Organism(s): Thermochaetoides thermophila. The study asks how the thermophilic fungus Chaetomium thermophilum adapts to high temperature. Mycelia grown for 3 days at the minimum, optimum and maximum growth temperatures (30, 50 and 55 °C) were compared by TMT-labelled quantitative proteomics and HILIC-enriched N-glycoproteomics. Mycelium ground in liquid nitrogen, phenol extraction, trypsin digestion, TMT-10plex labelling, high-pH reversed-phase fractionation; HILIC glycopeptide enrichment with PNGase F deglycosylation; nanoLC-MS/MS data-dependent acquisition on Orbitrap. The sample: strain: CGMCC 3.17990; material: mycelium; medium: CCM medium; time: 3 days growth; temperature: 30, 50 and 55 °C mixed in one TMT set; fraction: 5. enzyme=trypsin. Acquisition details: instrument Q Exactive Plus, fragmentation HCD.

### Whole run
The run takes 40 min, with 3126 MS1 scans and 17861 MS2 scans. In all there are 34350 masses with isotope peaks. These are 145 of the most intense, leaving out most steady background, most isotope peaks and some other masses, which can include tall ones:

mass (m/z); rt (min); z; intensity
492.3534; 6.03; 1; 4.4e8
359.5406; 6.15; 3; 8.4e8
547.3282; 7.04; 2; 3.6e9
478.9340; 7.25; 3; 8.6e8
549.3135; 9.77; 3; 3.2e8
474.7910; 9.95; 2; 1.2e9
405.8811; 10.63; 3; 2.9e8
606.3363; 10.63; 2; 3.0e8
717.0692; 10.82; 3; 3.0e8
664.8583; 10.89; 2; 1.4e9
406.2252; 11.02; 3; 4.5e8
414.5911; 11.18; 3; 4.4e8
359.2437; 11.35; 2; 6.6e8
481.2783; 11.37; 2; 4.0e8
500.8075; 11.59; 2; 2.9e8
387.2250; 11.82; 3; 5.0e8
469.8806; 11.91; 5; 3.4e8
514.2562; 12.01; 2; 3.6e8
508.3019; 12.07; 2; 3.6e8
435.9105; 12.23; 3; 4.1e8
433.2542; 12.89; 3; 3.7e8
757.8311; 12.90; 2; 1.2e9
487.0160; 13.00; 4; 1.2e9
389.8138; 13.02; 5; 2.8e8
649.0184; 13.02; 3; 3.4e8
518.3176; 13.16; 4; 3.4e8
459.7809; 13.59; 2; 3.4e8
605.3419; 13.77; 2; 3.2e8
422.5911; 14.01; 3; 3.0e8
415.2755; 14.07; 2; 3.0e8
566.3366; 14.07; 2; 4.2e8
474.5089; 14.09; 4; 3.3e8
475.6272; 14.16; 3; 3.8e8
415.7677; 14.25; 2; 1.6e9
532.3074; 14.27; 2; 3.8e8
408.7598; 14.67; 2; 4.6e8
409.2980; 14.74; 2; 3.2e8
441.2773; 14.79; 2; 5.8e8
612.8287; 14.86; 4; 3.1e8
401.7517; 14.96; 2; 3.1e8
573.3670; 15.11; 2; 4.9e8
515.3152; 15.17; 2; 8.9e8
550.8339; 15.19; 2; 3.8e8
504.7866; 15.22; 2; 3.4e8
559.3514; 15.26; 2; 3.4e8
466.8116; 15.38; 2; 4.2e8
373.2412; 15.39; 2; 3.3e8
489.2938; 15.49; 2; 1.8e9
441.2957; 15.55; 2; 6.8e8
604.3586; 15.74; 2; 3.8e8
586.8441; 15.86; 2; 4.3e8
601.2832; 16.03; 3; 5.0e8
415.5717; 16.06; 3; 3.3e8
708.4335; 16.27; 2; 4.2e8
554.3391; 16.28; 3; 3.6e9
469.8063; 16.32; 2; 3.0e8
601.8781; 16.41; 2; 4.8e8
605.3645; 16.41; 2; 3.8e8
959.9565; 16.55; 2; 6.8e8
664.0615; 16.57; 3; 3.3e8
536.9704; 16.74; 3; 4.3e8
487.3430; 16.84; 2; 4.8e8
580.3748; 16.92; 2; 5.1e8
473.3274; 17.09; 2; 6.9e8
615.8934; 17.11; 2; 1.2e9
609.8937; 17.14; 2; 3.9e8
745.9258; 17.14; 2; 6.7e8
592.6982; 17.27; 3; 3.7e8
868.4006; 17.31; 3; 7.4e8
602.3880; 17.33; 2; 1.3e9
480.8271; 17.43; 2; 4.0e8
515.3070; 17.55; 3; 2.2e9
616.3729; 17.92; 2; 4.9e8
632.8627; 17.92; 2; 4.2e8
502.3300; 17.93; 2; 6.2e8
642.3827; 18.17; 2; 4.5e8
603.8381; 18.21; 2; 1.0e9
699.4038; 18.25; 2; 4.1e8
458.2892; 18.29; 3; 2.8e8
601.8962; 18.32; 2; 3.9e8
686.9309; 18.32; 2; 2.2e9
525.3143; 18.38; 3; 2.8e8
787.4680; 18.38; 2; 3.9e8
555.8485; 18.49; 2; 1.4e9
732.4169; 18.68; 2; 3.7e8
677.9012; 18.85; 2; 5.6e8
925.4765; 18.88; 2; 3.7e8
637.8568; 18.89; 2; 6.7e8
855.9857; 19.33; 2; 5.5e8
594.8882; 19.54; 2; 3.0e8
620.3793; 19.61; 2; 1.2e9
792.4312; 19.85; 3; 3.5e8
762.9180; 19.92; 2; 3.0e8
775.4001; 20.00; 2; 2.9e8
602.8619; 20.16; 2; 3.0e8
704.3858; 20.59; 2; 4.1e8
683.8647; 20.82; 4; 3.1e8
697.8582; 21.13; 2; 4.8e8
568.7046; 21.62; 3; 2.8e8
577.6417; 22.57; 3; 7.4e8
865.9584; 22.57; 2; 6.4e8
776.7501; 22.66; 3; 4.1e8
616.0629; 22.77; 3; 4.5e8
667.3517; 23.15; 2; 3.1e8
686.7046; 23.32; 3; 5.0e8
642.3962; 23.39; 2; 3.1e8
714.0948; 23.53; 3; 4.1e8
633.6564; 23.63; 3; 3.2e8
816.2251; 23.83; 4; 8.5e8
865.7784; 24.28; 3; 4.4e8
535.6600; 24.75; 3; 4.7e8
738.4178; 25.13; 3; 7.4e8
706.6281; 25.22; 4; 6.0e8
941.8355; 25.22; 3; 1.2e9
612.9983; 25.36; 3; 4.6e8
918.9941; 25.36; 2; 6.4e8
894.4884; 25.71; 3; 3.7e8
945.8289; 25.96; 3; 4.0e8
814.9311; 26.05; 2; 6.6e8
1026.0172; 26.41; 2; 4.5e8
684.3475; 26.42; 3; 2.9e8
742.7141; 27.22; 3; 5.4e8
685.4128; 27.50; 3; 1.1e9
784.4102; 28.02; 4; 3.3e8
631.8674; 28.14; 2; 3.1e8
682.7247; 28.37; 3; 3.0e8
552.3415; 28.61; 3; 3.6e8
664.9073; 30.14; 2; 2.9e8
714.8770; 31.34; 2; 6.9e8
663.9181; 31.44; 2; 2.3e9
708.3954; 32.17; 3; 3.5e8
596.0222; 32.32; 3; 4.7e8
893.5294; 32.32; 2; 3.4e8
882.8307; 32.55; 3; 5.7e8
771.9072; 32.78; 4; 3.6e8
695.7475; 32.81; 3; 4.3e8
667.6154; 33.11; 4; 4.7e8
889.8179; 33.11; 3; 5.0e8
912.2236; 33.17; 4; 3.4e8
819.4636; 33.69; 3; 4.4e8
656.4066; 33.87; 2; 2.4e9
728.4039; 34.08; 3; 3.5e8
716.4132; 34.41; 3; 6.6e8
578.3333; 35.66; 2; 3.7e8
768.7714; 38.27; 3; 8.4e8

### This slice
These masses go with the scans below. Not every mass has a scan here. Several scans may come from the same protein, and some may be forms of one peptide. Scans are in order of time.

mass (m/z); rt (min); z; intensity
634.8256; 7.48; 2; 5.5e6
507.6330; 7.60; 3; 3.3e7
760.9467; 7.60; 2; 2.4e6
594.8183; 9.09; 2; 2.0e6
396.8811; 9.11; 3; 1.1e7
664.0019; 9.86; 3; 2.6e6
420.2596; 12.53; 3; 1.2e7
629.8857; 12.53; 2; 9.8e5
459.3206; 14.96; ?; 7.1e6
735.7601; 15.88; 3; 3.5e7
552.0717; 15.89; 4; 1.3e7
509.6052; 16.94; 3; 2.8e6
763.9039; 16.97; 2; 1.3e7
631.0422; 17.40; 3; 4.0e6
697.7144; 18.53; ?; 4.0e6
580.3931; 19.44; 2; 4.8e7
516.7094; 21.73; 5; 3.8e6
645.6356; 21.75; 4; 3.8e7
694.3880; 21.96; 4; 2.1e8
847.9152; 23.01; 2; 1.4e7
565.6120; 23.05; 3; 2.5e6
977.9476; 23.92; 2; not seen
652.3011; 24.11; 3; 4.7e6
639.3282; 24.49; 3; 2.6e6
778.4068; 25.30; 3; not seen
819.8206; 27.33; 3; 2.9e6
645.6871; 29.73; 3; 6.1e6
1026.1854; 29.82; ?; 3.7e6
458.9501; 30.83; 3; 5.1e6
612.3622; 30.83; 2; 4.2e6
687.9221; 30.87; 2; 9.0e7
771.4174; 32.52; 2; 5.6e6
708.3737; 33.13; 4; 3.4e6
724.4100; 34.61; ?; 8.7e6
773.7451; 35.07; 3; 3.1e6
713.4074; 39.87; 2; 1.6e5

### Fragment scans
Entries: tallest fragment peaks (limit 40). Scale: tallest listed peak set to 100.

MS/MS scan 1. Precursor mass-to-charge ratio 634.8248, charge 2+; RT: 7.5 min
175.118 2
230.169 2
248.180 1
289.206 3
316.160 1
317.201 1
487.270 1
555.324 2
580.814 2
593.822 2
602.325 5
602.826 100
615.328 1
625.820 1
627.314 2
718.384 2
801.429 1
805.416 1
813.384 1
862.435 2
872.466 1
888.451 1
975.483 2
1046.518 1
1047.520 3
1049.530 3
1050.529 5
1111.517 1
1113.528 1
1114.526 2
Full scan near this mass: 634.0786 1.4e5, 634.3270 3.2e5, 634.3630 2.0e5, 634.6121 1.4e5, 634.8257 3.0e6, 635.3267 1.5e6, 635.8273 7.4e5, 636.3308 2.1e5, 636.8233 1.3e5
Proposed peptides:
1. [+229.1629]-SM[+15.9949]SSVGAATGR - 0.90
From: Replication protein A subunit (CTHT_0051760, G0SDH1, Chaetomium thermophilum)
Assignments: {"175.118": "y1", "718.384": "y8", "805.416": "y9", "317.201": "b1", "316.160": "y3-NH3", "888.451": "y10-CH4SO", "487.270": "b3-CH4SO", "801.429": "b7-CH4SO", "872.466": "b8-CH4SO", "289.206": "a1", "602.826": "precursor-CH4SO(2+)", "625.820": "precursor-H2O(2+)", "230.169": "cleaved tag"}

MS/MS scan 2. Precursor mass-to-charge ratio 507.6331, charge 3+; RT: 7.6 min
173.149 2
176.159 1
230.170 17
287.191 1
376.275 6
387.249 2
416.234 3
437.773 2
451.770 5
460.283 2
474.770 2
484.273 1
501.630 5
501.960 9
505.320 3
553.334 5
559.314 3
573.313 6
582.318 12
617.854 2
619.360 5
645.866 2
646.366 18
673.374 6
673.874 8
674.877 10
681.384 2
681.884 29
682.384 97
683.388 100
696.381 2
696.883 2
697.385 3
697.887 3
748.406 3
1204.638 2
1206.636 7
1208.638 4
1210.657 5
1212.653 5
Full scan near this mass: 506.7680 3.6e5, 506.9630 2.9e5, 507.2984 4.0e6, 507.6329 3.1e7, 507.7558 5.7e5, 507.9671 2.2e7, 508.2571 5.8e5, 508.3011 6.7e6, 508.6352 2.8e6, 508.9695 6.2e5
Proposed peptides:
1. [+229.1629]-GEK[+229.1629]ENEK[+229.1629] - 0.90
From: Chitin synthase (CTHT_0051660, G0SDG1, Chaetomium thermophilum)
Assignments: {"376.275": "y1", "505.320": "y2", "619.360": "y3", "748.406": "y4", "553.334": "y5(2+)", "617.854": "y6(2+)", "287.191": "b1", "416.234": "b2", "387.249": "b3(2+)", "451.770": "b4(2+)", "573.313": "b6(2+)", "501.630": "precursor-H2O(3+)", "501.960": "precursor-NH3(3+)", "230.170": "cleaved tag"}

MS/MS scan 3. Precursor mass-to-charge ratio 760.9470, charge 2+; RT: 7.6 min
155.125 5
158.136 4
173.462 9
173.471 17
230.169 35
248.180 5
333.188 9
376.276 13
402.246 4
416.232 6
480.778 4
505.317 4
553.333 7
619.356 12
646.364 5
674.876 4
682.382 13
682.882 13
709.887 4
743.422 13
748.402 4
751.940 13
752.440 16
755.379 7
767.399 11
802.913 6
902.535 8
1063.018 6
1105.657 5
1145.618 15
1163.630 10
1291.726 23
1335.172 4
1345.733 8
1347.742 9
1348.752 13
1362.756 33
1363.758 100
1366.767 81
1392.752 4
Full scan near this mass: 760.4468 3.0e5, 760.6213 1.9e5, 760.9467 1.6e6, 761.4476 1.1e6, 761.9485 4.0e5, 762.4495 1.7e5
The same neutral mass as scan 2, at another charge and at about the same time. The peaks in common include scan 2's b2, y1, y2, y3, y4 and y5(2+).
Proposed peptides:
1. [+229.1629]-GEK[+229.1629]ENEK[+229.1629] - 0.99
From: Chitin synthase (CTHT_0051660, G0SDG1, Chaetomium thermophilum)
Assignments: {"376.276": "y1", "505.317": "y2", "619.356": "y3", "748.402": "y4", "1105.657": "y5", "553.333": "y5(2+)", "416.232": "b2", "902.535": "b4", "1145.618": "b6", "751.940": "precursor-H2O(2+)", "752.440": "precursor-NH3(2+)", "230.169": "cleaved tag"}

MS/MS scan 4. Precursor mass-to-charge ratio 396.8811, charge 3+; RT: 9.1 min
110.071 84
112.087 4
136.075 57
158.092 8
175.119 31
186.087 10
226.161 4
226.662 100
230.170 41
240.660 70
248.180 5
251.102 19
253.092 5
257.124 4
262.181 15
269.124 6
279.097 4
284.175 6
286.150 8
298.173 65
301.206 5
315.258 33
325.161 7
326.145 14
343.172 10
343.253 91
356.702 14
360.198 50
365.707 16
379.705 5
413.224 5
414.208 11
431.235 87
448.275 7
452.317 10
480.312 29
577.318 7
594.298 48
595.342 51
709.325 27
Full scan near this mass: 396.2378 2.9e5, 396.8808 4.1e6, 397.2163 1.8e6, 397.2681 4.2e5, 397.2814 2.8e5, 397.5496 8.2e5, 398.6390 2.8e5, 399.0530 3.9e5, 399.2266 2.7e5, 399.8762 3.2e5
Proposed peptides:
1. [+229.1629]-LHDYAGQR - 0.99
From: GPI anchored serine-threonine rich protein (CTHT_0046300, G0S9L3, Chaetomium thermophilum)
Assignments: {"175.119": "y1", "360.198": "y3", "431.235": "y4", "594.298": "y5", "709.325": "y6", "343.253": "b1", "480.312": "b2", "240.660": "b2(2+)", "595.342": "b3", "298.173": "b3(2+)", "379.705": "b4(2+)", "158.092": "y1-NH3", "286.150": "y2-NH3", "343.172": "y3-NH3", "413.224": "y4-H2O", "414.208": "y4-NH3", "315.258": "a1", "452.317": "a2", "186.087": "int(GQ)", "251.102": "int(DY-CO)", "253.092": "int(HD)", "257.124": "int(AGQ)", "279.097": "int(DY)", "110.071": "imm. H", "112.087": "imm. R-NH3", "136.075": "imm. Y", "230.170": "cleaved tag"}

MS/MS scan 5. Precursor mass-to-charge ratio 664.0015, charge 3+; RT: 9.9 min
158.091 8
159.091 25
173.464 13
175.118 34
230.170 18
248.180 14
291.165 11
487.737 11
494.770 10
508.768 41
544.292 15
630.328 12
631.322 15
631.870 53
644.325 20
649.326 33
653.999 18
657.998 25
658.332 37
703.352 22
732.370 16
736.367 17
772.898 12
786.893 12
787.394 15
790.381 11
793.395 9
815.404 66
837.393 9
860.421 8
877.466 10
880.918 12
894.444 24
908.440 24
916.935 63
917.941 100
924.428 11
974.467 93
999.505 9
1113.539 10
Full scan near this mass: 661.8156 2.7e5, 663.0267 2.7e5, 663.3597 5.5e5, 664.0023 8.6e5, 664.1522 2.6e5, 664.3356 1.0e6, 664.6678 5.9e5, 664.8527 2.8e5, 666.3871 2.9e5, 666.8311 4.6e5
Proposed peptides:
1. [+229.1629]-EGQSTQRPSSPSTGWR - 0.99
From: Translation initiation factor IF-2, mitochondrial (CTHT_0017450, G0S2J5, Chaetomium thermophilum)
Assignments: {"175.118": "y1", "703.352": "y6", "790.381": "y7", "974.467": "y9", "487.737": "y9(2+)", "544.292": "b3", "631.322": "b4", "732.370": "b5", "860.421": "b6", "508.768": "b7(2+)", "644.325": "b10(2+)", "736.367": "b12(2+)", "786.893": "b13(2+)", "815.404": "b14(2+)", "908.440": "b15(2+)", "158.091": "y1-NH3", "1113.539": "y10-NH3", "999.505": "b7-NH3", "657.998": "precursor-H2O(3+)", "658.332": "precursor-NH3(3+)", "159.091": "imm. W", "230.170": "cleaved tag", "787.394": "b13(2+) iso1"}

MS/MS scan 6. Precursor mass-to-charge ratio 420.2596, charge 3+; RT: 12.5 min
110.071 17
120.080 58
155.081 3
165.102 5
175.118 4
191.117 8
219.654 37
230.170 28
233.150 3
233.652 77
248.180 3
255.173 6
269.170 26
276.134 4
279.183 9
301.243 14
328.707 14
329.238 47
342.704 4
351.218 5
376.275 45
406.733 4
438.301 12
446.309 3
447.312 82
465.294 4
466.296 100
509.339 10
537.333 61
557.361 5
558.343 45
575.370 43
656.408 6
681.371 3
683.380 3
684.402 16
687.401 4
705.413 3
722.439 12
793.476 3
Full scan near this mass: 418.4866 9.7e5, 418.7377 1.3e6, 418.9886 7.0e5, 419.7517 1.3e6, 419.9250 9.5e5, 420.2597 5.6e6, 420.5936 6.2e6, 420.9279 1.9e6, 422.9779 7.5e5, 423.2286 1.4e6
Proposed peptides:
1. [+229.1629]-VHAFQAK[+229.1629] - 0.99
From: Uncharacterized protein (CTHT_0030600, G0S440, Chaetomium thermophilum)
Assignments: {"376.275": "y1", "447.312": "y2", "575.370": "y3", "722.439": "y4", "793.476": "y5", "329.238": "b1", "466.296": "b2", "233.652": "b2(2+)", "537.333": "b3", "269.170": "b3(2+)", "684.402": "b4", "342.704": "b4(2+)", "406.733": "b5(2+)", "557.361": "y3-H2O", "558.343": "y3-NH3", "705.413": "y4-NH3", "301.243": "a1", "438.301": "a2", "509.339": "a3", "656.408": "a4", "276.134": "int(FQ)", "110.071": "imm. H", "120.080": "imm. F", "230.170": "cleaved tag"}

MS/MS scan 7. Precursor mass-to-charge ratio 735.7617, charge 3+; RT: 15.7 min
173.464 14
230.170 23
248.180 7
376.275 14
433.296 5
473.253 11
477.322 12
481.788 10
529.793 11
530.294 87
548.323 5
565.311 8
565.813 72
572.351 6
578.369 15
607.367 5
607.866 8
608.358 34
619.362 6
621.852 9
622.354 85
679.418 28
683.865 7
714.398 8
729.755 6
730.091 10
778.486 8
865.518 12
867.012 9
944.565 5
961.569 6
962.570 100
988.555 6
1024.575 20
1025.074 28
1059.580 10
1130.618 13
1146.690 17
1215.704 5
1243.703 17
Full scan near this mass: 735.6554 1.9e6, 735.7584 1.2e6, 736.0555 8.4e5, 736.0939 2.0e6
Proposed peptides:
1. [+229.1629]-GADK[+229.1629]NDAIPSVTTTK[+229.1629] - 0.99
From: Chitin synthase (CTHT_0051660, G0SDG1, Chaetomium thermophilum)
Assignments: {"376.275": "y1", "477.322": "y2", "578.369": "y3", "679.418": "y4", "778.486": "y5", "865.518": "y6", "962.570": "y7", "481.788": "y7(2+)", "1146.690": "y9", "867.012": "y12(2+)", "473.253": "b3", "1059.580": "b6", "530.294": "b6(2+)", "1130.618": "b7", "565.813": "b7(2+)", "1243.703": "b8", "622.354": "b8(2+)", "714.398": "b10(2+)", "1215.704": "a8", "729.755": "precursor-H2O(3+)", "730.091": "precursor-NH3(3+)", "230.170": "cleaved tag"}

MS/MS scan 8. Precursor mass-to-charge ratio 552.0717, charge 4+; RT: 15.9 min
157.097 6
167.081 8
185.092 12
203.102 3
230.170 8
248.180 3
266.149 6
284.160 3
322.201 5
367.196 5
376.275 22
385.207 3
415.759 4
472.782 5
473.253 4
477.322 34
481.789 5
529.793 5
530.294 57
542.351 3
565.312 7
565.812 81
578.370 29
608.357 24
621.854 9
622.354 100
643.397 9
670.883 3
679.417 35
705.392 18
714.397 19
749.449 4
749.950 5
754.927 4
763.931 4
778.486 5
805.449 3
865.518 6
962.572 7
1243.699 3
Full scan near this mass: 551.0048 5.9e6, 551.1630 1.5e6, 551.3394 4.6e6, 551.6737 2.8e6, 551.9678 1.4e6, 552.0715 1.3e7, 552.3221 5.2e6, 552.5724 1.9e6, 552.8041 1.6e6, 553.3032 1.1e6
The same neutral mass as scan 7, at another charge and at about the same time. Shared peaks include scan 7's y1, y2, y3, y4, y5, y6, y7 and y7(2+).
Proposed peptides:
1. [+229.1629]-GADK[+229.1629]NDAIPSVTTTK[+229.1629] - 0.99
From: Chitin synthase (CTHT_0051660, G0SDG1, Chaetomium thermophilum)
Assignments: {"376.275": "y1", "477.322": "y2", "578.370": "y3", "679.417": "y4", "778.486": "y5", "865.518": "y6", "962.572": "y7", "481.789": "y7(2+)", "473.253": "b3", "415.759": "b4(2+)", "472.782": "b5(2+)", "530.294": "b6(2+)", "565.812": "b7(2+)", "1243.699": "b8", "622.354": "b8(2+)", "670.883": "b9(2+)", "714.397": "b10(2+)", "763.931": "b11(2+)", "705.392": "b10-H2O(2+)", "754.927": "b11-H2O(2+)", "805.449": "b12-H2O(2+)", "157.097": "int(PS-CO)", "167.081": "int(PS-H2O)", "185.092": "int(PS)", "203.102": "int(TT)", "266.149": "int(PSV-H2O)", "284.160": "int(PSV)", "385.207": "int(PSVT)", "230.170": "cleaved tag"}

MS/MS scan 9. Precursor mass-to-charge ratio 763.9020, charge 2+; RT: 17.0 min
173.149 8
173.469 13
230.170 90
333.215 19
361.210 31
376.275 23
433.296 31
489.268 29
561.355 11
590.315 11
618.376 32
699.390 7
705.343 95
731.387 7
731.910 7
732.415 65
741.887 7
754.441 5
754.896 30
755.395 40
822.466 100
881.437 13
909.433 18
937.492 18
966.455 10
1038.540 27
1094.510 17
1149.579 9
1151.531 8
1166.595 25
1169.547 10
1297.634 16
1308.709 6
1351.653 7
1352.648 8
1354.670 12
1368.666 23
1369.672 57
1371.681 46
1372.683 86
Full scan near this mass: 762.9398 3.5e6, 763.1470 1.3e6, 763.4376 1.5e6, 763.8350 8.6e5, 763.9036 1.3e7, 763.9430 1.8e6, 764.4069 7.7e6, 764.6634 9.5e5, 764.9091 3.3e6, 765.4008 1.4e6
Proposed peptides:
1. [+229.1629]-MQTDGFGQGK[+229.1629] - 0.99
From: Carrier protein (Ymc1)-like protein (CTHT_0016270, G0S278, Chaetomium thermophilum)
Assignments: {"376.275": "y1", "433.296": "y2", "561.355": "y3", "618.376": "y4", "822.466": "y6", "937.492": "y7", "1038.540": "y8", "1166.595": "y9", "361.210": "b1", "489.268": "b2", "590.315": "b3", "705.343": "b4", "909.433": "b6", "966.455": "b7", "1094.510": "b8", "1151.531": "b9", "1149.579": "y9-NH3", "333.215": "a1", "881.437": "a6", "754.896": "precursor-H2O(2+)", "755.395": "precursor-NH3(2+)", "230.170": "cleaved tag"}

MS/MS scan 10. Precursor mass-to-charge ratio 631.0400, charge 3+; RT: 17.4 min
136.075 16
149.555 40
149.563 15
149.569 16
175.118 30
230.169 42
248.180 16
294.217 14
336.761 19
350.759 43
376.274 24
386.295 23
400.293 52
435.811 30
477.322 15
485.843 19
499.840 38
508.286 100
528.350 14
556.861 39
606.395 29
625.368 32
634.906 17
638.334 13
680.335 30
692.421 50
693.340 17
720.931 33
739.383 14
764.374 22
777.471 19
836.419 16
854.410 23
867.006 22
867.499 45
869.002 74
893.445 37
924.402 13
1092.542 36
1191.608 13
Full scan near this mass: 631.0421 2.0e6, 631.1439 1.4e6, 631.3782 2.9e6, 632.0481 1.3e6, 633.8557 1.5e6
Proposed peptides:
1. [+229.1629]-K[+229.1629]LVAQGGVGN[+0.9840]GLYR - 0.99
From: Carrier protein (Ymc1)-like protein (CTHT_0016270, G0S278, Chaetomium thermophilum)
Assignments: {"175.118": "y1", "508.286": "y4", "680.335": "y6", "836.419": "y8", "893.445": "y9", "1092.542": "y11", "1191.608": "y12", "294.217": "b1(2+)", "350.759": "b2(2+)", "400.293": "b3(2+)", "435.811": "b4(2+)", "499.840": "b5(2+)", "528.350": "b6(2+)", "556.861": "b7(2+)", "606.395": "b8(2+)", "634.906": "b9(2+)", "692.421": "b10(2+)", "720.931": "b11(2+)", "777.471": "b12(2+)", "625.368": "precursor-NH3(3+)", "136.075": "imm. Y", "230.169": "cleaved tag"}

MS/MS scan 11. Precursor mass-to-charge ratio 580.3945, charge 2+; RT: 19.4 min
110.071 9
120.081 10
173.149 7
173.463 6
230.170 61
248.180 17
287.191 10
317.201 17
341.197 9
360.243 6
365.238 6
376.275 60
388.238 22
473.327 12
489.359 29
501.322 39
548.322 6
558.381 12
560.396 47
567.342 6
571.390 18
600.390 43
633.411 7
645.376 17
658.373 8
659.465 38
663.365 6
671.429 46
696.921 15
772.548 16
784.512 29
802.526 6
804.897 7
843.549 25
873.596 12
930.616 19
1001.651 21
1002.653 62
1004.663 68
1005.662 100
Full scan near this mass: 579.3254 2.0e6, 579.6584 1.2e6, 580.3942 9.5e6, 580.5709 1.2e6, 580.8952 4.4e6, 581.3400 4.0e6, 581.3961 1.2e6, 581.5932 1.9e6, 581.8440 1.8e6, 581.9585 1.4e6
Proposed peptides:
1. [+229.1629]-GTIVAIK[+229.1629] - 0.95
From: Replication protein A subunit (CTHT_0051760, G0SDH1, Chaetomium thermophilum)
Assignments: {"376.275": "y1", "489.359": "y2", "560.396": "y3", "659.465": "y4", "772.548": "y5", "873.596": "y6", "287.191": "b1", "388.238": "b2", "501.322": "b3", "600.390": "b4", "671.429": "b5", "784.512": "b6", "360.243": "a2", "473.327": "a3", "571.390": "precursor-H2O(2+)", "230.170": "cleaved tag"}

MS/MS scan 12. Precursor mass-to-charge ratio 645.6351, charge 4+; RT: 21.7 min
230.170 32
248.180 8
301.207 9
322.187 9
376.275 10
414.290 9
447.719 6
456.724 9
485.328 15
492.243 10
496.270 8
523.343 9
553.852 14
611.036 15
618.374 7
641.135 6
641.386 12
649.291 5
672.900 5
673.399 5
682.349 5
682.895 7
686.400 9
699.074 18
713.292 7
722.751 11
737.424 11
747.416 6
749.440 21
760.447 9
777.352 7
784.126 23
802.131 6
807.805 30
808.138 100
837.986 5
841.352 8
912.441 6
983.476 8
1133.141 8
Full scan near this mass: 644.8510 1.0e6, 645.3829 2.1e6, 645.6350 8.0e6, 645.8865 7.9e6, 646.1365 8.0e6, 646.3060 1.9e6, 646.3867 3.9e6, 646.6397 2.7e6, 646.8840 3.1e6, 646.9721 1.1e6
Proposed peptides:
1. [+229.1629]-ALAPFK[+229.1629]EEEK[+229.1629]PEFK[+229.1629] - 0.99
From: Chitin synthase (CTHT_0051660, G0SDG1, Chaetomium thermophilum)
Assignments: {"376.275": "y1", "523.343": "y2", "749.440": "y4", "553.852": "y5(2+)", "618.374": "y6(2+)", "682.895": "y7(2+)", "747.416": "y8(2+)", "699.074": "y11(3+)", "722.751": "y12(3+)", "760.447": "y13(3+)", "301.207": "b1", "414.290": "b2", "485.328": "b3", "672.900": "b8(2+)", "737.424": "b9(2+)", "611.036": "b10(3+)", "686.400": "b12(3+)", "641.135": "precursor-H2O(4+)", "641.386": "precursor-NH3(4+)", "230.170": "cleaved tag", "673.399": "b8(2+) iso1"}

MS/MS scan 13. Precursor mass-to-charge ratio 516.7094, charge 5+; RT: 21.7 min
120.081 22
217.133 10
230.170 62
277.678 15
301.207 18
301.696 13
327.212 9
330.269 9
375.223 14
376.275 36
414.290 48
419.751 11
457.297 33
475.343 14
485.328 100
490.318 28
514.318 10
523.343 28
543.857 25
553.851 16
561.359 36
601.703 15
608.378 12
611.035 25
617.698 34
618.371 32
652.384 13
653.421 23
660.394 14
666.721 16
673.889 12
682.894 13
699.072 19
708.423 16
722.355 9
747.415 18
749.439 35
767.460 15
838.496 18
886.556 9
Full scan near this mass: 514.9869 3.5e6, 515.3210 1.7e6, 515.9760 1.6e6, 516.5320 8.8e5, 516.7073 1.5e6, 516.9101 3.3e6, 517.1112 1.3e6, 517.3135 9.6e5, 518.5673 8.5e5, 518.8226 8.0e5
Same neutral mass as scan 12, at another charge and at about the same time. Shared peaks include scan 12's y1, y2, y4, y5(2+), y6(2+), y7(2+), y8(2+) and y11(3+).
Proposed peptides:
1. [+229.1629]-ALAPFK[+229.1629]EEEK[+229.1629]PEFK[+229.1629] - 0.99
From: Chitin synthase (CTHT_0051660, G0SDG1, Chaetomium thermophilum)
Assignments: {"376.275": "y1", "523.343": "y2", "652.384": "y3", "749.439": "y4", "375.223": "y4(2+)", "553.851": "y5(2+)", "618.371": "y6(2+)", "682.894": "y7(2+)", "747.415": "y8(2+)", "617.698": "y9(3+)", "666.721": "y10(3+)", "699.072": "y11(3+)", "301.207": "b1", "414.290": "b2", "485.328": "b3", "543.857": "b6(2+)", "608.378": "b7(2+)", "611.035": "b10(3+)", "673.889": "y7-H2O(2+)", "120.081": "imm. F", "230.170": "cleaved tag"}
Probably mixed in: [+229.1629]-VAGPVNAFANK[+229.1629] (3+, m/z 515.98): b3 457.297, y2 490.318, b5 653.421, y4 708.423, b6 767.460, b7 838.496

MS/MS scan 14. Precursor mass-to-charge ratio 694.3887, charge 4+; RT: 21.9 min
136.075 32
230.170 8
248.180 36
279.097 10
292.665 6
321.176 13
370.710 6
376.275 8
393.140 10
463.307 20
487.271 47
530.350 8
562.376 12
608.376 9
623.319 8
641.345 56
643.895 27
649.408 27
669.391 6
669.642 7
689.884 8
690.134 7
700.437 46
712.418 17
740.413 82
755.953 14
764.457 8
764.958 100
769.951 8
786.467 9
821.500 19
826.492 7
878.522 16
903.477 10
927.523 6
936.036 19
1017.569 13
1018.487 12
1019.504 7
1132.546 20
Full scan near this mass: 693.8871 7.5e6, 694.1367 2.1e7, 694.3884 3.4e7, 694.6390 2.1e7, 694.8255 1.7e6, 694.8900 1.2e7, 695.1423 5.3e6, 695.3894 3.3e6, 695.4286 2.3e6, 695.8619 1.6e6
Proposed peptides:
1. [+229.1629]-M[+15.9949]SQSQLDPLPNDLPFRIISK[+229.1629] as its M+1 isotope - 0.70
From: non-specific serine/threonine protein kinase (CTHT_0059160, G0SD70, Chaetomium thermophilum), if the peptide is right
Assignments: {"376.275": "y1", "463.307": "y2", "764.958": "y11(2+)", "821.500": "y12(2+)", "927.523": "y14(2+)", "1132.546": "b8", "755.953": "y11-H2O(2+)", "1018.487": "b7-NH3", "689.884": "precursor-NH3(4+)", "230.170": "cleaved tag", "690.134": "precursor-NH3(4+) iso1"}

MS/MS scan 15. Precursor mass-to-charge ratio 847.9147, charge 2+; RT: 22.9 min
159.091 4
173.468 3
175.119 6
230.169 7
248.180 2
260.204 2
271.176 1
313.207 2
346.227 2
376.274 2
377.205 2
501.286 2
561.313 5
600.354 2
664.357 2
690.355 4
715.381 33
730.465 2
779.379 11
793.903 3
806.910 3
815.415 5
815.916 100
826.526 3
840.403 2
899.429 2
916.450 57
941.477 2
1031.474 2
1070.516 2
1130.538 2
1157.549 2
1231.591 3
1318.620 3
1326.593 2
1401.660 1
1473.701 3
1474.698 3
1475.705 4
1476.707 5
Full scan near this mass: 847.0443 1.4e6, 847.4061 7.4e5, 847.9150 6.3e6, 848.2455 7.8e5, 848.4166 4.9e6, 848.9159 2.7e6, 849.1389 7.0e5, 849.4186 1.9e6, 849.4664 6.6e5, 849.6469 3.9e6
Proposed peptides:
1. [+229.1629]-M[+15.9949]STVDPEESWLR - 0.99
From: Chitin synthase (CTHT_0051660, G0SDG1, Chaetomium thermophilum)
Assignments: {"175.119": "y1", "561.313": "y4", "690.355": "y5", "916.450": "y7", "1031.474": "y8", "1130.538": "y9", "1231.591": "y10", "1318.620": "y11", "377.205": "b1", "664.357": "b4", "779.379": "b5", "271.176": "y2-NH3", "899.429": "y7-NH3", "501.286": "b3-CH4SO", "600.354": "b4-CH4SO", "715.381": "b5-CH4SO", "941.477": "b7-CH4SO", "1070.516": "b8-CH4SO", "1157.549": "b9-CH4SO", "815.916": "precursor-CH4SO(2+)", "159.091": "imm. W", "230.169": "cleaved tag"}

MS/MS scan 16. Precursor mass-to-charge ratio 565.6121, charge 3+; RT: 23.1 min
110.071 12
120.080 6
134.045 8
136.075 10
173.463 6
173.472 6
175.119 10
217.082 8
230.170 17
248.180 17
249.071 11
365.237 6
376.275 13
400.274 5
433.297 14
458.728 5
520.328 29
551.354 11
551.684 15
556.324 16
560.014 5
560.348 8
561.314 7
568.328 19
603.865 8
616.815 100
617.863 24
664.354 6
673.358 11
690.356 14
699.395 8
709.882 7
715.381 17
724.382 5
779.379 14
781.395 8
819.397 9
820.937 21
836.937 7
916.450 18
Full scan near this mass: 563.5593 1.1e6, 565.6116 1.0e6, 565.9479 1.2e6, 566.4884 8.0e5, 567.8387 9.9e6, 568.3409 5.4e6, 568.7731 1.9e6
The same neutral mass as scan 15, at another charge and at about the same time. The peaks in common include scan 15's b4, b5, y1, y4, y5 and y7.
Proposed peptides:
1. [+229.1629]-M[+15.9949]STVDPEESWLR - 0.99
From: Chitin synthase (CTHT_0051660, G0SDG1, Chaetomium thermophilum)
Assignments: {"175.119": "y1", "561.314": "y4", "690.356": "y5", "819.397": "y6", "916.450": "y7", "458.728": "y7(2+)", "664.354": "b4", "779.379": "b5", "715.381": "b5-CH4SO", "230.170": "cleaved tag"}

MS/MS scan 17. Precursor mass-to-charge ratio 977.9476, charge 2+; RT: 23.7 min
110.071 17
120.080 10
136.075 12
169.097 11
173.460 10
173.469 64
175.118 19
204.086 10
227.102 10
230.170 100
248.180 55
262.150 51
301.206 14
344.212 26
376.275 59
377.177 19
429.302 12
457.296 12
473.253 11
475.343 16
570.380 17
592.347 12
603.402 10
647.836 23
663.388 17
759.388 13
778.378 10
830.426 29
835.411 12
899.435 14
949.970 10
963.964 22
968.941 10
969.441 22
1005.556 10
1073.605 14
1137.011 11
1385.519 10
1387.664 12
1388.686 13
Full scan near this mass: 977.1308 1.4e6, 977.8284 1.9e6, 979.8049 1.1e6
Proposed peptides:
1. [+229.1629]-NILTC[+57.0215]FNNC[+57.0215]PN[+0.9840]DSR - 0.65
2. [+229.1629]-NILTC[+57.0215]FN[+0.9840]NC[+57.0215]PNDSR - 0.05
3. [+229.1629]-NILTC[+57.0215]FNN[+0.9840]C[+57.0215]PNDSR - 0.05
Localization is not certain.
From: GPI anchored serine-threonine rich protein (CTHT_0046300, G0S9L3, Chaetomium thermophilum), if the peptide is right
Assignments (first sequence): {"175.118": "y1", "262.150": "y2", "377.177": "y3", "1385.519": "y11", "344.212": "b1", "457.296": "b2", "570.380": "b3", "429.302": "a2", "968.941": "precursor-H2O(2+)", "969.441": "precursor-NH3(2+)", "120.080": "imm. F", "230.170": "cleaved tag"}

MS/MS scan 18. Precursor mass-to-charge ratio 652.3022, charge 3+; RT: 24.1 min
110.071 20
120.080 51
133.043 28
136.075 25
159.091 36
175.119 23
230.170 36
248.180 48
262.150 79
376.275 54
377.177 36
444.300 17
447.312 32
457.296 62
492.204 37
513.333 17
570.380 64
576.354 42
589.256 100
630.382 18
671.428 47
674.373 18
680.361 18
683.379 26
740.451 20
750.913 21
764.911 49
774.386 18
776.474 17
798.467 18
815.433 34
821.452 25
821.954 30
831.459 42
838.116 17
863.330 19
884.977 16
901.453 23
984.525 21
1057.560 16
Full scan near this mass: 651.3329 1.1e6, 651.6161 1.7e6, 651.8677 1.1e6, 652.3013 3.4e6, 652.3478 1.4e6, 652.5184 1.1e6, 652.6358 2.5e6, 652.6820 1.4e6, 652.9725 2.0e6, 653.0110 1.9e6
Proposed peptides:
1. [+229.1629]-NILTC[+57.0215]FNNC[+57.0215]PN[+0.9840]DSR - 0.99
From: GPI anchored serine-threonine rich protein (CTHT_0046300, G0S9L3, Chaetomium thermophilum)
Assignments: {"175.119": "y1", "262.150": "y2", "377.177": "y3", "492.204": "y4", "589.256": "y5", "863.330": "y7", "457.296": "b2", "570.380": "b3", "671.428": "b4", "831.459": "b5", "120.080": "imm. F", "133.043": "imm. C(cam)", "230.170": "cleaved tag"}

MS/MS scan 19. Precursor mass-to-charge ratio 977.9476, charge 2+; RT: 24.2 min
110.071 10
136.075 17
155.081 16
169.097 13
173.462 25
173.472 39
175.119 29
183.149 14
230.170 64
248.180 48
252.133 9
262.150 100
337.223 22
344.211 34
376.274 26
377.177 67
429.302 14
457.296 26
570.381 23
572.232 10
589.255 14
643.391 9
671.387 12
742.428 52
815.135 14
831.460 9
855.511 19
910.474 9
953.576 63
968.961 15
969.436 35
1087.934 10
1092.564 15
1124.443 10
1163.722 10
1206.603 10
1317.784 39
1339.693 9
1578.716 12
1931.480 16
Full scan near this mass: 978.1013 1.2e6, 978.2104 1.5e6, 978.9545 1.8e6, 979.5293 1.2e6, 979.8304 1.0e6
The same neutral mass as scan 18, in a different charge state and at about the same time. Recurring here: scan 18's b2, b3, b5, y1, y2, y3 and y5.
Proposed peptides:
1. [+229.1629]-NILTC[+57.0215]FNNC[+57.0215]PN[+0.9840]DSR - 0.99
From: GPI anchored serine-threonine rich protein (CTHT_0046300, G0S9L3, Chaetomium thermophilum)
Assignments: {"175.119": "y1", "262.150": "y2", "377.177": "y3", "589.255": "y5", "1124.443": "y9", "344.211": "b1", "457.296": "b2", "570.381": "b3", "831.460": "b5", "1092.564": "b7", "1206.603": "b8", "1578.716": "b11", "572.232": "y5-NH3", "429.302": "a2", "969.436": "precursor-NH3(2+)", "230.170": "cleaved tag"}

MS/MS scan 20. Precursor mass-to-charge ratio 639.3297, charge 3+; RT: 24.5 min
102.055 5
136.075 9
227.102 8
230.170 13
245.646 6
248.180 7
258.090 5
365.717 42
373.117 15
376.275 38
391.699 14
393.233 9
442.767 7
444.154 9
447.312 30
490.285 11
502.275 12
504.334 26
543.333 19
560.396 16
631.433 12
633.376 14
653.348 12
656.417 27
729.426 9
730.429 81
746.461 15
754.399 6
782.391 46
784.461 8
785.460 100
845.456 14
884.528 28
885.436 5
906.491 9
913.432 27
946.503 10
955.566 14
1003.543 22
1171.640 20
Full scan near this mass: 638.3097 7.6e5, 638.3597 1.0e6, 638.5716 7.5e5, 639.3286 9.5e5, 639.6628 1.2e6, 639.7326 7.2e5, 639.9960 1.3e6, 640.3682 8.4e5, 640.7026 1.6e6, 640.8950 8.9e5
Proposed peptides: no confident match

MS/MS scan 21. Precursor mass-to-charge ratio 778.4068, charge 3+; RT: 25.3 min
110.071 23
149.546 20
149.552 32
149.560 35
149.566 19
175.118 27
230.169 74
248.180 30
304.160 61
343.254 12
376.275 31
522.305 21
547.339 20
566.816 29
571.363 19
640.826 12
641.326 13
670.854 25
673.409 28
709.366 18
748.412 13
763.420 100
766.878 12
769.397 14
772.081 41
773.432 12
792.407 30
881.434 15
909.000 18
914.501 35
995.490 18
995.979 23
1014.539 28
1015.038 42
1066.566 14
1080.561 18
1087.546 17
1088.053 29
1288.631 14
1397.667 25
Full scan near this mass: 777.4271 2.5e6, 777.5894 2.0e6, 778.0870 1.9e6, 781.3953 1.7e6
Proposed peptides:
1. [+229.1629]-LLDVEDVC[+57.0215]DVAK[+229.1629]PDER as its M+2 isotope - 0.55
From: Putative actin cross-linking protein (CTHT_0070720, G0SFG4, Chaetomium thermophilum), if the peptide is right
Assignments: {"175.118": "y1", "304.160": "y2", "522.305": "y7(2+)", "709.366": "y10(2+)", "766.878": "y11(2+)", "343.254": "b1", "571.363": "b3", "914.501": "b6", "1288.631": "b9", "1014.539": "b14(2+)", "230.169": "cleaved tag", "1015.038": "b14(2+) iso1"}

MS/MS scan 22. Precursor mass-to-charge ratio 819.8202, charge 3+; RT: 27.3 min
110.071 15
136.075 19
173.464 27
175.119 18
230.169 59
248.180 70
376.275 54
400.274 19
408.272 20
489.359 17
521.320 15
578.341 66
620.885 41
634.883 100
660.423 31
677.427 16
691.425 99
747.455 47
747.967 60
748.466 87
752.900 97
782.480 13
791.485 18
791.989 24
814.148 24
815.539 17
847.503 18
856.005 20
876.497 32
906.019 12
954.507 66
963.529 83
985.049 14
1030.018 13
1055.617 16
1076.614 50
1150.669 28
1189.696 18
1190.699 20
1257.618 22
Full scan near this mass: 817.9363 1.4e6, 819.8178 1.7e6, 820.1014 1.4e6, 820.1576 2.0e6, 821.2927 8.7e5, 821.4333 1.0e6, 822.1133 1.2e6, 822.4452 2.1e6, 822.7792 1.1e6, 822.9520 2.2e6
Proposed peptides:
1. [+229.1629]-DLK[+229.1629]PENILLSESGNLK[+229.1629] - 0.99
From: non-specific serine/threonine protein kinase (CTHT_0059160, G0SD70, Chaetomium thermophilum)
Assignments: {"376.275": "y1", "489.359": "y2", "660.423": "y4", "747.455": "y5", "876.497": "y6", "963.529": "y7", "1076.614": "y8", "1189.696": "y9", "815.539": "b3", "408.272": "b3(2+)", "521.320": "b5(2+)", "578.341": "b6(2+)", "634.883": "b7(2+)", "691.425": "b8(2+)", "747.967": "b9(2+)", "791.485": "b10(2+)", "856.005": "b11(2+)", "985.049": "b14(2+)", "782.480": "b10-H2O(2+)", "814.148": "precursor-NH3(3+)", "230.169": "cleaved tag", "748.466": "b9(2+) iso1", "791.989": "b10(2+) iso1", "1190.699": "y9 iso1"}

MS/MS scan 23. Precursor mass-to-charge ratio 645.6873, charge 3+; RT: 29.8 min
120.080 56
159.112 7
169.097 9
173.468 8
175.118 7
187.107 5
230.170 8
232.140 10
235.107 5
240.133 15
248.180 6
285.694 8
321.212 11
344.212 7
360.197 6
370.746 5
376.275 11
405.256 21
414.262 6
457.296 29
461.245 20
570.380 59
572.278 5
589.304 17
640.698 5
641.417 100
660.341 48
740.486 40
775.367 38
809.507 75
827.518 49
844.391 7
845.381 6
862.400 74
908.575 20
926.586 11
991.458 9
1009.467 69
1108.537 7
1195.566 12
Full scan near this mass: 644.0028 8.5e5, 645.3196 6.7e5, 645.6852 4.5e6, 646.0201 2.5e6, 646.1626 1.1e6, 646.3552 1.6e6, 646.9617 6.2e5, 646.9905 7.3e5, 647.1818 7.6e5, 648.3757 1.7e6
Proposed peptides:
1. [+229.1629]-NLLAVSVFSDAQTQGR - 0.99
From: Putative clathrin binding protein (CTHT_0060800, G0SF49, Chaetomium thermophilum)
Assignments: {"175.118": "y1", "232.140": "y2", "360.197": "y3", "461.245": "y4", "589.304": "y5", "660.341": "y6", "775.367": "y7", "862.400": "y8", "1009.467": "y9", "1108.537": "y10", "1195.566": "y11", "344.212": "b1", "457.296": "b2", "570.380": "b3", "641.417": "b4", "740.486": "b5", "827.518": "b6", "926.586": "b7", "572.278": "y5-NH3", "844.391": "y8-H2O", "991.458": "y9-H2O", "809.507": "b6-H2O", "908.575": "b7-H2O", "159.112": "int(VS-CO)", "169.097": "int(VS-H2O)", "187.107": "int(VS)", "235.107": "int(FS)", "120.080": "imm. F", "230.170": "cleaved tag"}

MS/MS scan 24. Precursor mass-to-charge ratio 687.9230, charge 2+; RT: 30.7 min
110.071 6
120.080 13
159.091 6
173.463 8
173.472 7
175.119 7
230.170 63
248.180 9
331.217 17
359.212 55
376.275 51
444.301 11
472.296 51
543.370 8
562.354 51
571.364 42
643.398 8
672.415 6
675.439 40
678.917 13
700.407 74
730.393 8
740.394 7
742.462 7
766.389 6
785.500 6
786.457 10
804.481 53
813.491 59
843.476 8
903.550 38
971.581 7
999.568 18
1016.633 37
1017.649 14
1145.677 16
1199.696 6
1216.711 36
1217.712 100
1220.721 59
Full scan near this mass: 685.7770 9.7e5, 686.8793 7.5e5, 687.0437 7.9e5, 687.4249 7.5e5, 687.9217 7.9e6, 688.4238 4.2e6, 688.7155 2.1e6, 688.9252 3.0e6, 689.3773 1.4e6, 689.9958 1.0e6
Proposed peptides:
1. [+229.1629]-ELVELWK[+229.1629] - 0.99
From: Acetyltransferase-like protein (CTHT_0049340, G0SB91, Chaetomium thermophilum)
Assignments: {"376.275": "y1", "562.354": "y2", "675.439": "y3", "804.481": "y4", "903.550": "y5", "1016.633": "y6", "359.212": "b1", "472.296": "b2", "571.364": "b3", "700.407": "b4", "813.491": "b5", "999.568": "b6", "331.217": "a1", "444.301": "a2", "543.370": "a3", "672.415": "a4", "785.500": "a5", "971.581": "a6", "678.917": "precursor-H2O(2+)", "159.091": "imm. W", "230.170": "cleaved tag"}

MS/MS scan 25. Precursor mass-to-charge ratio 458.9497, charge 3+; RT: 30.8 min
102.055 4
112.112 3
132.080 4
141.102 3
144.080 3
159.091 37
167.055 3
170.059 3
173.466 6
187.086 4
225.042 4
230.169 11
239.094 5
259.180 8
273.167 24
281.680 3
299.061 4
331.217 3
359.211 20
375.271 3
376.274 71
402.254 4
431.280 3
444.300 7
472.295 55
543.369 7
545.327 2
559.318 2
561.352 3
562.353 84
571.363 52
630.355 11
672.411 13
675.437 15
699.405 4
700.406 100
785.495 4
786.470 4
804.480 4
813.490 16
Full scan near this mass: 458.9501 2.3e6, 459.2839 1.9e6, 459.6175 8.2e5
Same neutral mass as scan 24, in a different charge state and at about the same time. Shared peaks include that scan's b2, b3, b4, b5, y1, y2, y3 and y4.
Proposed peptides:
1. [+229.1629]-ELVELWK[+229.1629] - 0.99
From: Acetyltransferase-like protein (CTHT_0049340, G0SB91, Chaetomium thermophilum)
Assignments: {"376.274": "y1", "562.353": "y2", "281.680": "y2(2+)", "675.437": "y3", "804.480": "y4", "359.211": "b1", "472.295": "b2", "571.363": "b3", "700.406": "b4", "813.490": "b5", "545.327": "y2-NH3", "273.167": "y2-NH3(2+)", "786.470": "y4-H2O", "331.217": "a1", "444.300": "a2", "543.369": "a3", "672.411": "a4", "785.495": "a5", "102.055": "imm. E", "159.091": "imm. W", "230.169": "cleaved tag"}

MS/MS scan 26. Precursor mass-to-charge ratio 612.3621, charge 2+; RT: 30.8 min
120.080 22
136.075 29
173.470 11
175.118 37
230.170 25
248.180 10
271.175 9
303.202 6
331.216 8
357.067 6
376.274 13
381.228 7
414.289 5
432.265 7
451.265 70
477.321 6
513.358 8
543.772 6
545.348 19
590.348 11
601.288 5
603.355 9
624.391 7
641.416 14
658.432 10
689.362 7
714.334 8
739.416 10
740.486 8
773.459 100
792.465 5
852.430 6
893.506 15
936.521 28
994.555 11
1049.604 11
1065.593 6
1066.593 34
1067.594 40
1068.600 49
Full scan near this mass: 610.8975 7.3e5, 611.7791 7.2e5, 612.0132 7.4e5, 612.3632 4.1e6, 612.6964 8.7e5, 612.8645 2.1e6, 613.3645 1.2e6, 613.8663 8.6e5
Proposed peptides:
1. [+229.1629]-TTLLDYLR - 0.99
From: Translation initiation factor IF-2, mitochondrial (CTHT_0017450, G0S2J5, Chaetomium thermophilum)
Assignments: {"175.118": "y1", "451.265": "y3", "792.465": "y6", "893.506": "y7", "331.216": "b1", "432.265": "b2", "545.348": "b3", "658.432": "b4", "773.459": "b5", "936.521": "b6", "1049.604": "b7", "271.175": "y2-NH3", "603.355": "precursor-H2O(2+)", "136.075": "imm. Y", "230.170": "cleaved tag"}

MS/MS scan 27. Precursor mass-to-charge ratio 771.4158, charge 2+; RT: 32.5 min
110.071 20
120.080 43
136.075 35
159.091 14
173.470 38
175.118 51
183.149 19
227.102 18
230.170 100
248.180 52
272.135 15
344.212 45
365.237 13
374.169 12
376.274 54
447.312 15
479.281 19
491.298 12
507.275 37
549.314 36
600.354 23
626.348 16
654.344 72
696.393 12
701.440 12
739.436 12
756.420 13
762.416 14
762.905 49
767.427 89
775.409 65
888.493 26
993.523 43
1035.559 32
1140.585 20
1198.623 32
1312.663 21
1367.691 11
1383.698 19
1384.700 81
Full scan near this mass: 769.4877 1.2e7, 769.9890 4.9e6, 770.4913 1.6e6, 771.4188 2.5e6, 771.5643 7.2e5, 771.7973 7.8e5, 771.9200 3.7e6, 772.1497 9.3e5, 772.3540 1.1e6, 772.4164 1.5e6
Proposed peptides:
1. [+229.1629]-NYFLPEFLNR - 0.99
From: Putative heat shock protein (CTHT_0022720, G0S4G4, Chaetomium thermophilum)
Assignments: {"175.118": "y1", "549.314": "y4", "775.409": "y6", "888.493": "y7", "1035.559": "y8", "1198.623": "y9", "344.212": "b1", "507.275": "b2", "654.344": "b3", "767.427": "b4", "993.523": "b6", "1140.585": "b7", "272.135": "y2-NH3", "479.281": "a2", "626.348": "a3", "739.436": "a4", "762.416": "precursor-H2O(2+)", "762.905": "precursor-NH3(2+)", "227.102": "int(PE)", "374.169": "int(PEF)", "120.080": "imm. F", "136.075": "imm. Y", "230.170": "cleaved tag"}

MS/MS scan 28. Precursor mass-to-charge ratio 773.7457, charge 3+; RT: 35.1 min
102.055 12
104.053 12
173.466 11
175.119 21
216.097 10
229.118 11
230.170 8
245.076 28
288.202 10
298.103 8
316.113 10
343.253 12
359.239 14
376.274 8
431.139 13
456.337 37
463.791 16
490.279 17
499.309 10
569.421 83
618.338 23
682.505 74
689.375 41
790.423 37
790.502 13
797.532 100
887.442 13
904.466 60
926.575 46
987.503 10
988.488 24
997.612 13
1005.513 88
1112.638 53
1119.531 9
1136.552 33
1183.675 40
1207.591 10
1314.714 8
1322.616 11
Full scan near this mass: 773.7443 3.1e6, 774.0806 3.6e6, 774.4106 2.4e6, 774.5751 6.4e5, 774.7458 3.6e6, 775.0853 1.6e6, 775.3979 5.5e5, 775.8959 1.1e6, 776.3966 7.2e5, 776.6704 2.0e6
Proposed peptides:
1. [+229.1629]-LIILDEADAMTNTAQMALR - 0.99
From: Replication factor C subunit 3 (CTHT_0000720, G0RYV6, Chaetomium thermophilum)
Assignments: {"175.119": "y1", "288.202": "y2", "359.239": "y3", "490.279": "y4", "618.338": "y5", "689.375": "y6", "790.423": "y7", "904.466": "y8", "1005.513": "y9", "1136.552": "y10", "1207.591": "y11", "1322.616": "y12", "343.253": "b1", "456.337": "b2", "569.421": "b3", "682.505": "b4", "797.532": "b5", "926.575": "b6", "997.612": "b7", "1112.638": "b8", "1183.675": "b9", "1314.714": "b10", "887.442": "y8-NH3", "987.503": "y9-H2O", "988.488": "y9-NH3", "1119.531": "y10-NH3", "216.097": "int(TN)", "229.118": "int(LD)", "245.076": "int(DE)", "298.103": "int(DEA-H2O)", "316.113": "int(DEA)", "431.139": "int(DEAD)", "102.055": "imm. E", "104.053": "imm. M", "230.170": "cleaved tag"}

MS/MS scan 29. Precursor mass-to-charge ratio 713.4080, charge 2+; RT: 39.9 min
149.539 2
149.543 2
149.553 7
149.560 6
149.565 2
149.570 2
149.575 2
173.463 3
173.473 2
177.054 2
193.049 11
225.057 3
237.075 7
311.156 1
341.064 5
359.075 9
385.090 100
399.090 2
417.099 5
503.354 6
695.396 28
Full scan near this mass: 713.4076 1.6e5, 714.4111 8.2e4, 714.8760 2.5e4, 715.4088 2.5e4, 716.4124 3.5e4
Proposed peptides: not identified

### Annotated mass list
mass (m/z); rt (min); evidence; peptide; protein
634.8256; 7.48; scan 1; [+229.1629]-SM[+15.9949]SSVGAATGR; Replication protein A subunit (G0SDH1)
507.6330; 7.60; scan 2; [+229.1629]-GEK[+229.1629]ENEK[+229.1629]; Chitin synthase (G0SDG1)
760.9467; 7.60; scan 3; [+229.1629]-GEK[+229.1629]ENEK[+229.1629]; Chitin synthase (G0SDG1)
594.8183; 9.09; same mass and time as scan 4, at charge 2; [+229.1629]-LHDYAGQR; GPI anchored serine-threonine rich protein (G0S9L3)
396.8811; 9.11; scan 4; [+229.1629]-LHDYAGQR; GPI anchored serine-threonine rich protein (G0S9L3)
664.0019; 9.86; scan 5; [+229.1629]-EGQSTQRPSSPSTGWR; Translation initiation factor IF-2, mitochondrial (G0S2J5)
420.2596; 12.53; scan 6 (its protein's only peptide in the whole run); [+229.1629]-VHAFQAK[+229.1629]; Uncharacterized protein (G0S440) (rests on one peptide)
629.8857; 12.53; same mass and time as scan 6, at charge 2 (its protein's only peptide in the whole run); [+229.1629]-VHAFQAK[+229.1629]; Uncharacterized protein (G0S440) (rests on one peptide)
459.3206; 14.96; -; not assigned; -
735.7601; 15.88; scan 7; [+229.1629]-GADK[+229.1629]NDAIPSVTTTK[+229.1629]; Chitin synthase (G0SDG1)
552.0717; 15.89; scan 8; [+229.1629]-GADK[+229.1629]NDAIPSVTTTK[+229.1629]; Chitin synthase (G0SDG1)
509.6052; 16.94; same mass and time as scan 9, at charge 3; [+229.1629]-MQTDGFGQGK[+229.1629]; Carrier protein (Ymc1)-like protein (G0S278)
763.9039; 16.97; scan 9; [+229.1629]-MQTDGFGQGK[+229.1629]; Carrier protein (Ymc1)-like protein (G0S278)
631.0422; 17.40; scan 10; [+229.1629]-K[+229.1629]LVAQGGVGN[+0.9840]GLYR; Carrier protein (Ymc1)-like protein (G0S278)
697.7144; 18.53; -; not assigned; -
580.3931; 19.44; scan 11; [+229.1629]-GTIVAIK[+229.1629]; Replication protein A subunit (G0SDH1)
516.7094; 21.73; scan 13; [+229.1629]-ALAPFK[+229.1629]EEEK[+229.1629]PEFK[+229.1629]; Chitin synthase (G0SDG1)
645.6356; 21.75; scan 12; [+229.1629]-ALAPFK[+229.1629]EEEK[+229.1629]PEFK[+229.1629]; Chitin synthase (G0SDG1)
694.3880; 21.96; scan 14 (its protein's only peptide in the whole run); [+229.1629]-M[+15.9949]SQSQLDPLPNDLPFRIISK[+229.1629] as its M+1 isotope (uncertain); non-specific serine/threonine protein kinase (G0SD70), if the peptide is right (rests on one peptide)
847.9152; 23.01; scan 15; [+229.1629]-M[+15.9949]STVDPEESWLR; Chitin synthase (G0SDG1)
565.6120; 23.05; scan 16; [+229.1629]-M[+15.9949]STVDPEESWLR; Chitin synthase (G0SDG1)
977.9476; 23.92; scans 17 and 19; [+229.1629]-NILTC[+57.0215]FNNC[+57.0215]PN[+0.9840]DSR; GPI anchored serine-threonine rich protein (G0S9L3)
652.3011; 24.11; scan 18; [+229.1629]-NILTC[+57.0215]FNNC[+57.0215]PN[+0.9840]DSR; GPI anchored serine-threonine rich protein (G0S9L3)
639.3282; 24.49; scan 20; not assigned; -
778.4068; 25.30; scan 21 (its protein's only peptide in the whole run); [+229.1629]-LLDVEDVC[+57.0215]DVAK[+229.1629]PDER as its M+2 isotope (uncertain); Putative actin cross-linking protein (G0SFG4), if the peptide is right (rests on one peptide)
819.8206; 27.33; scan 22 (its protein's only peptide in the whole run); [+229.1629]-DLK[+229.1629]PENILLSESGNLK[+229.1629]; non-specific serine/threonine protein kinase (G0SD70) (rests on one peptide)
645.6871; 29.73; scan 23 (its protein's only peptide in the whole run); [+229.1629]-NLLAVSVFSDAQTQGR; Putative clathrin binding protein (G0SF49) (rests on one peptide)
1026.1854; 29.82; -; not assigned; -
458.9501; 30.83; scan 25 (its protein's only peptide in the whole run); [+229.1629]-ELVELWK[+229.1629]; Acetyltransferase-like protein (G0SB91) (rests on one peptide)
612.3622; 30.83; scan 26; [+229.1629]-TTLLDYLR; Translation initiation factor IF-2, mitochondrial (G0S2J5)
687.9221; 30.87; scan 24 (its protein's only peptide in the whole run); [+229.1629]-ELVELWK[+229.1629]; Acetyltransferase-like protein (G0SB91) (rests on one peptide)
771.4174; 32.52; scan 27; [+229.1629]-NYFLPEFLNR; Putative heat shock protein (G0S4G4)
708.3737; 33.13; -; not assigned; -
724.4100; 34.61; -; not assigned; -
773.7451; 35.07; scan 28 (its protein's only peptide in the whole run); [+229.1629]-LIILDEADAMTNTAQMALR; Replication factor C subunit 3 (G0RYV6) (rests on one peptide)
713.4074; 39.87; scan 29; not assigned; -

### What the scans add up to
- Scans 1 and 11: 2 peptides of Replication protein A subunit (CTHT_0051760, G0SDH1, Chaetomium thermophilum). These scans cover residues 429-439 and 467-473 of its 617 residues.
- Scans 2, 3, 7, 8, 12, 13, 15 and 16: 4 peptides of Chitin synthase (CTHT_0051660, G0SDG1, Chaetomium thermophilum). These scans cover residues 103-114, 763-784 and 807-820 of its 904 residues.
- Scans 4, 18 and 19: 2 peptides of GPI anchored serine-threonine rich protein (CTHT_0046300, G0S9L3, Chaetomium thermophilum). These scans cover residues 57-78 of its 162 residues. Scan 17 may belong here too.
- Scans 5 and 26: 2 peptides of Translation initiation factor IF-2, mitochondrial (CTHT_0017450, G0S2J5, Chaetomium thermophilum). These scans cover residues 372-387 and 788-795 of its 1303 residues.
- Scans 9 and 10: 2 peptides of Carrier protein (Ymc1)-like protein (CTHT_0016270, G0S278, Chaetomium thermophilum). These scans cover residues 159-172 and 240-249 of its 300 residues.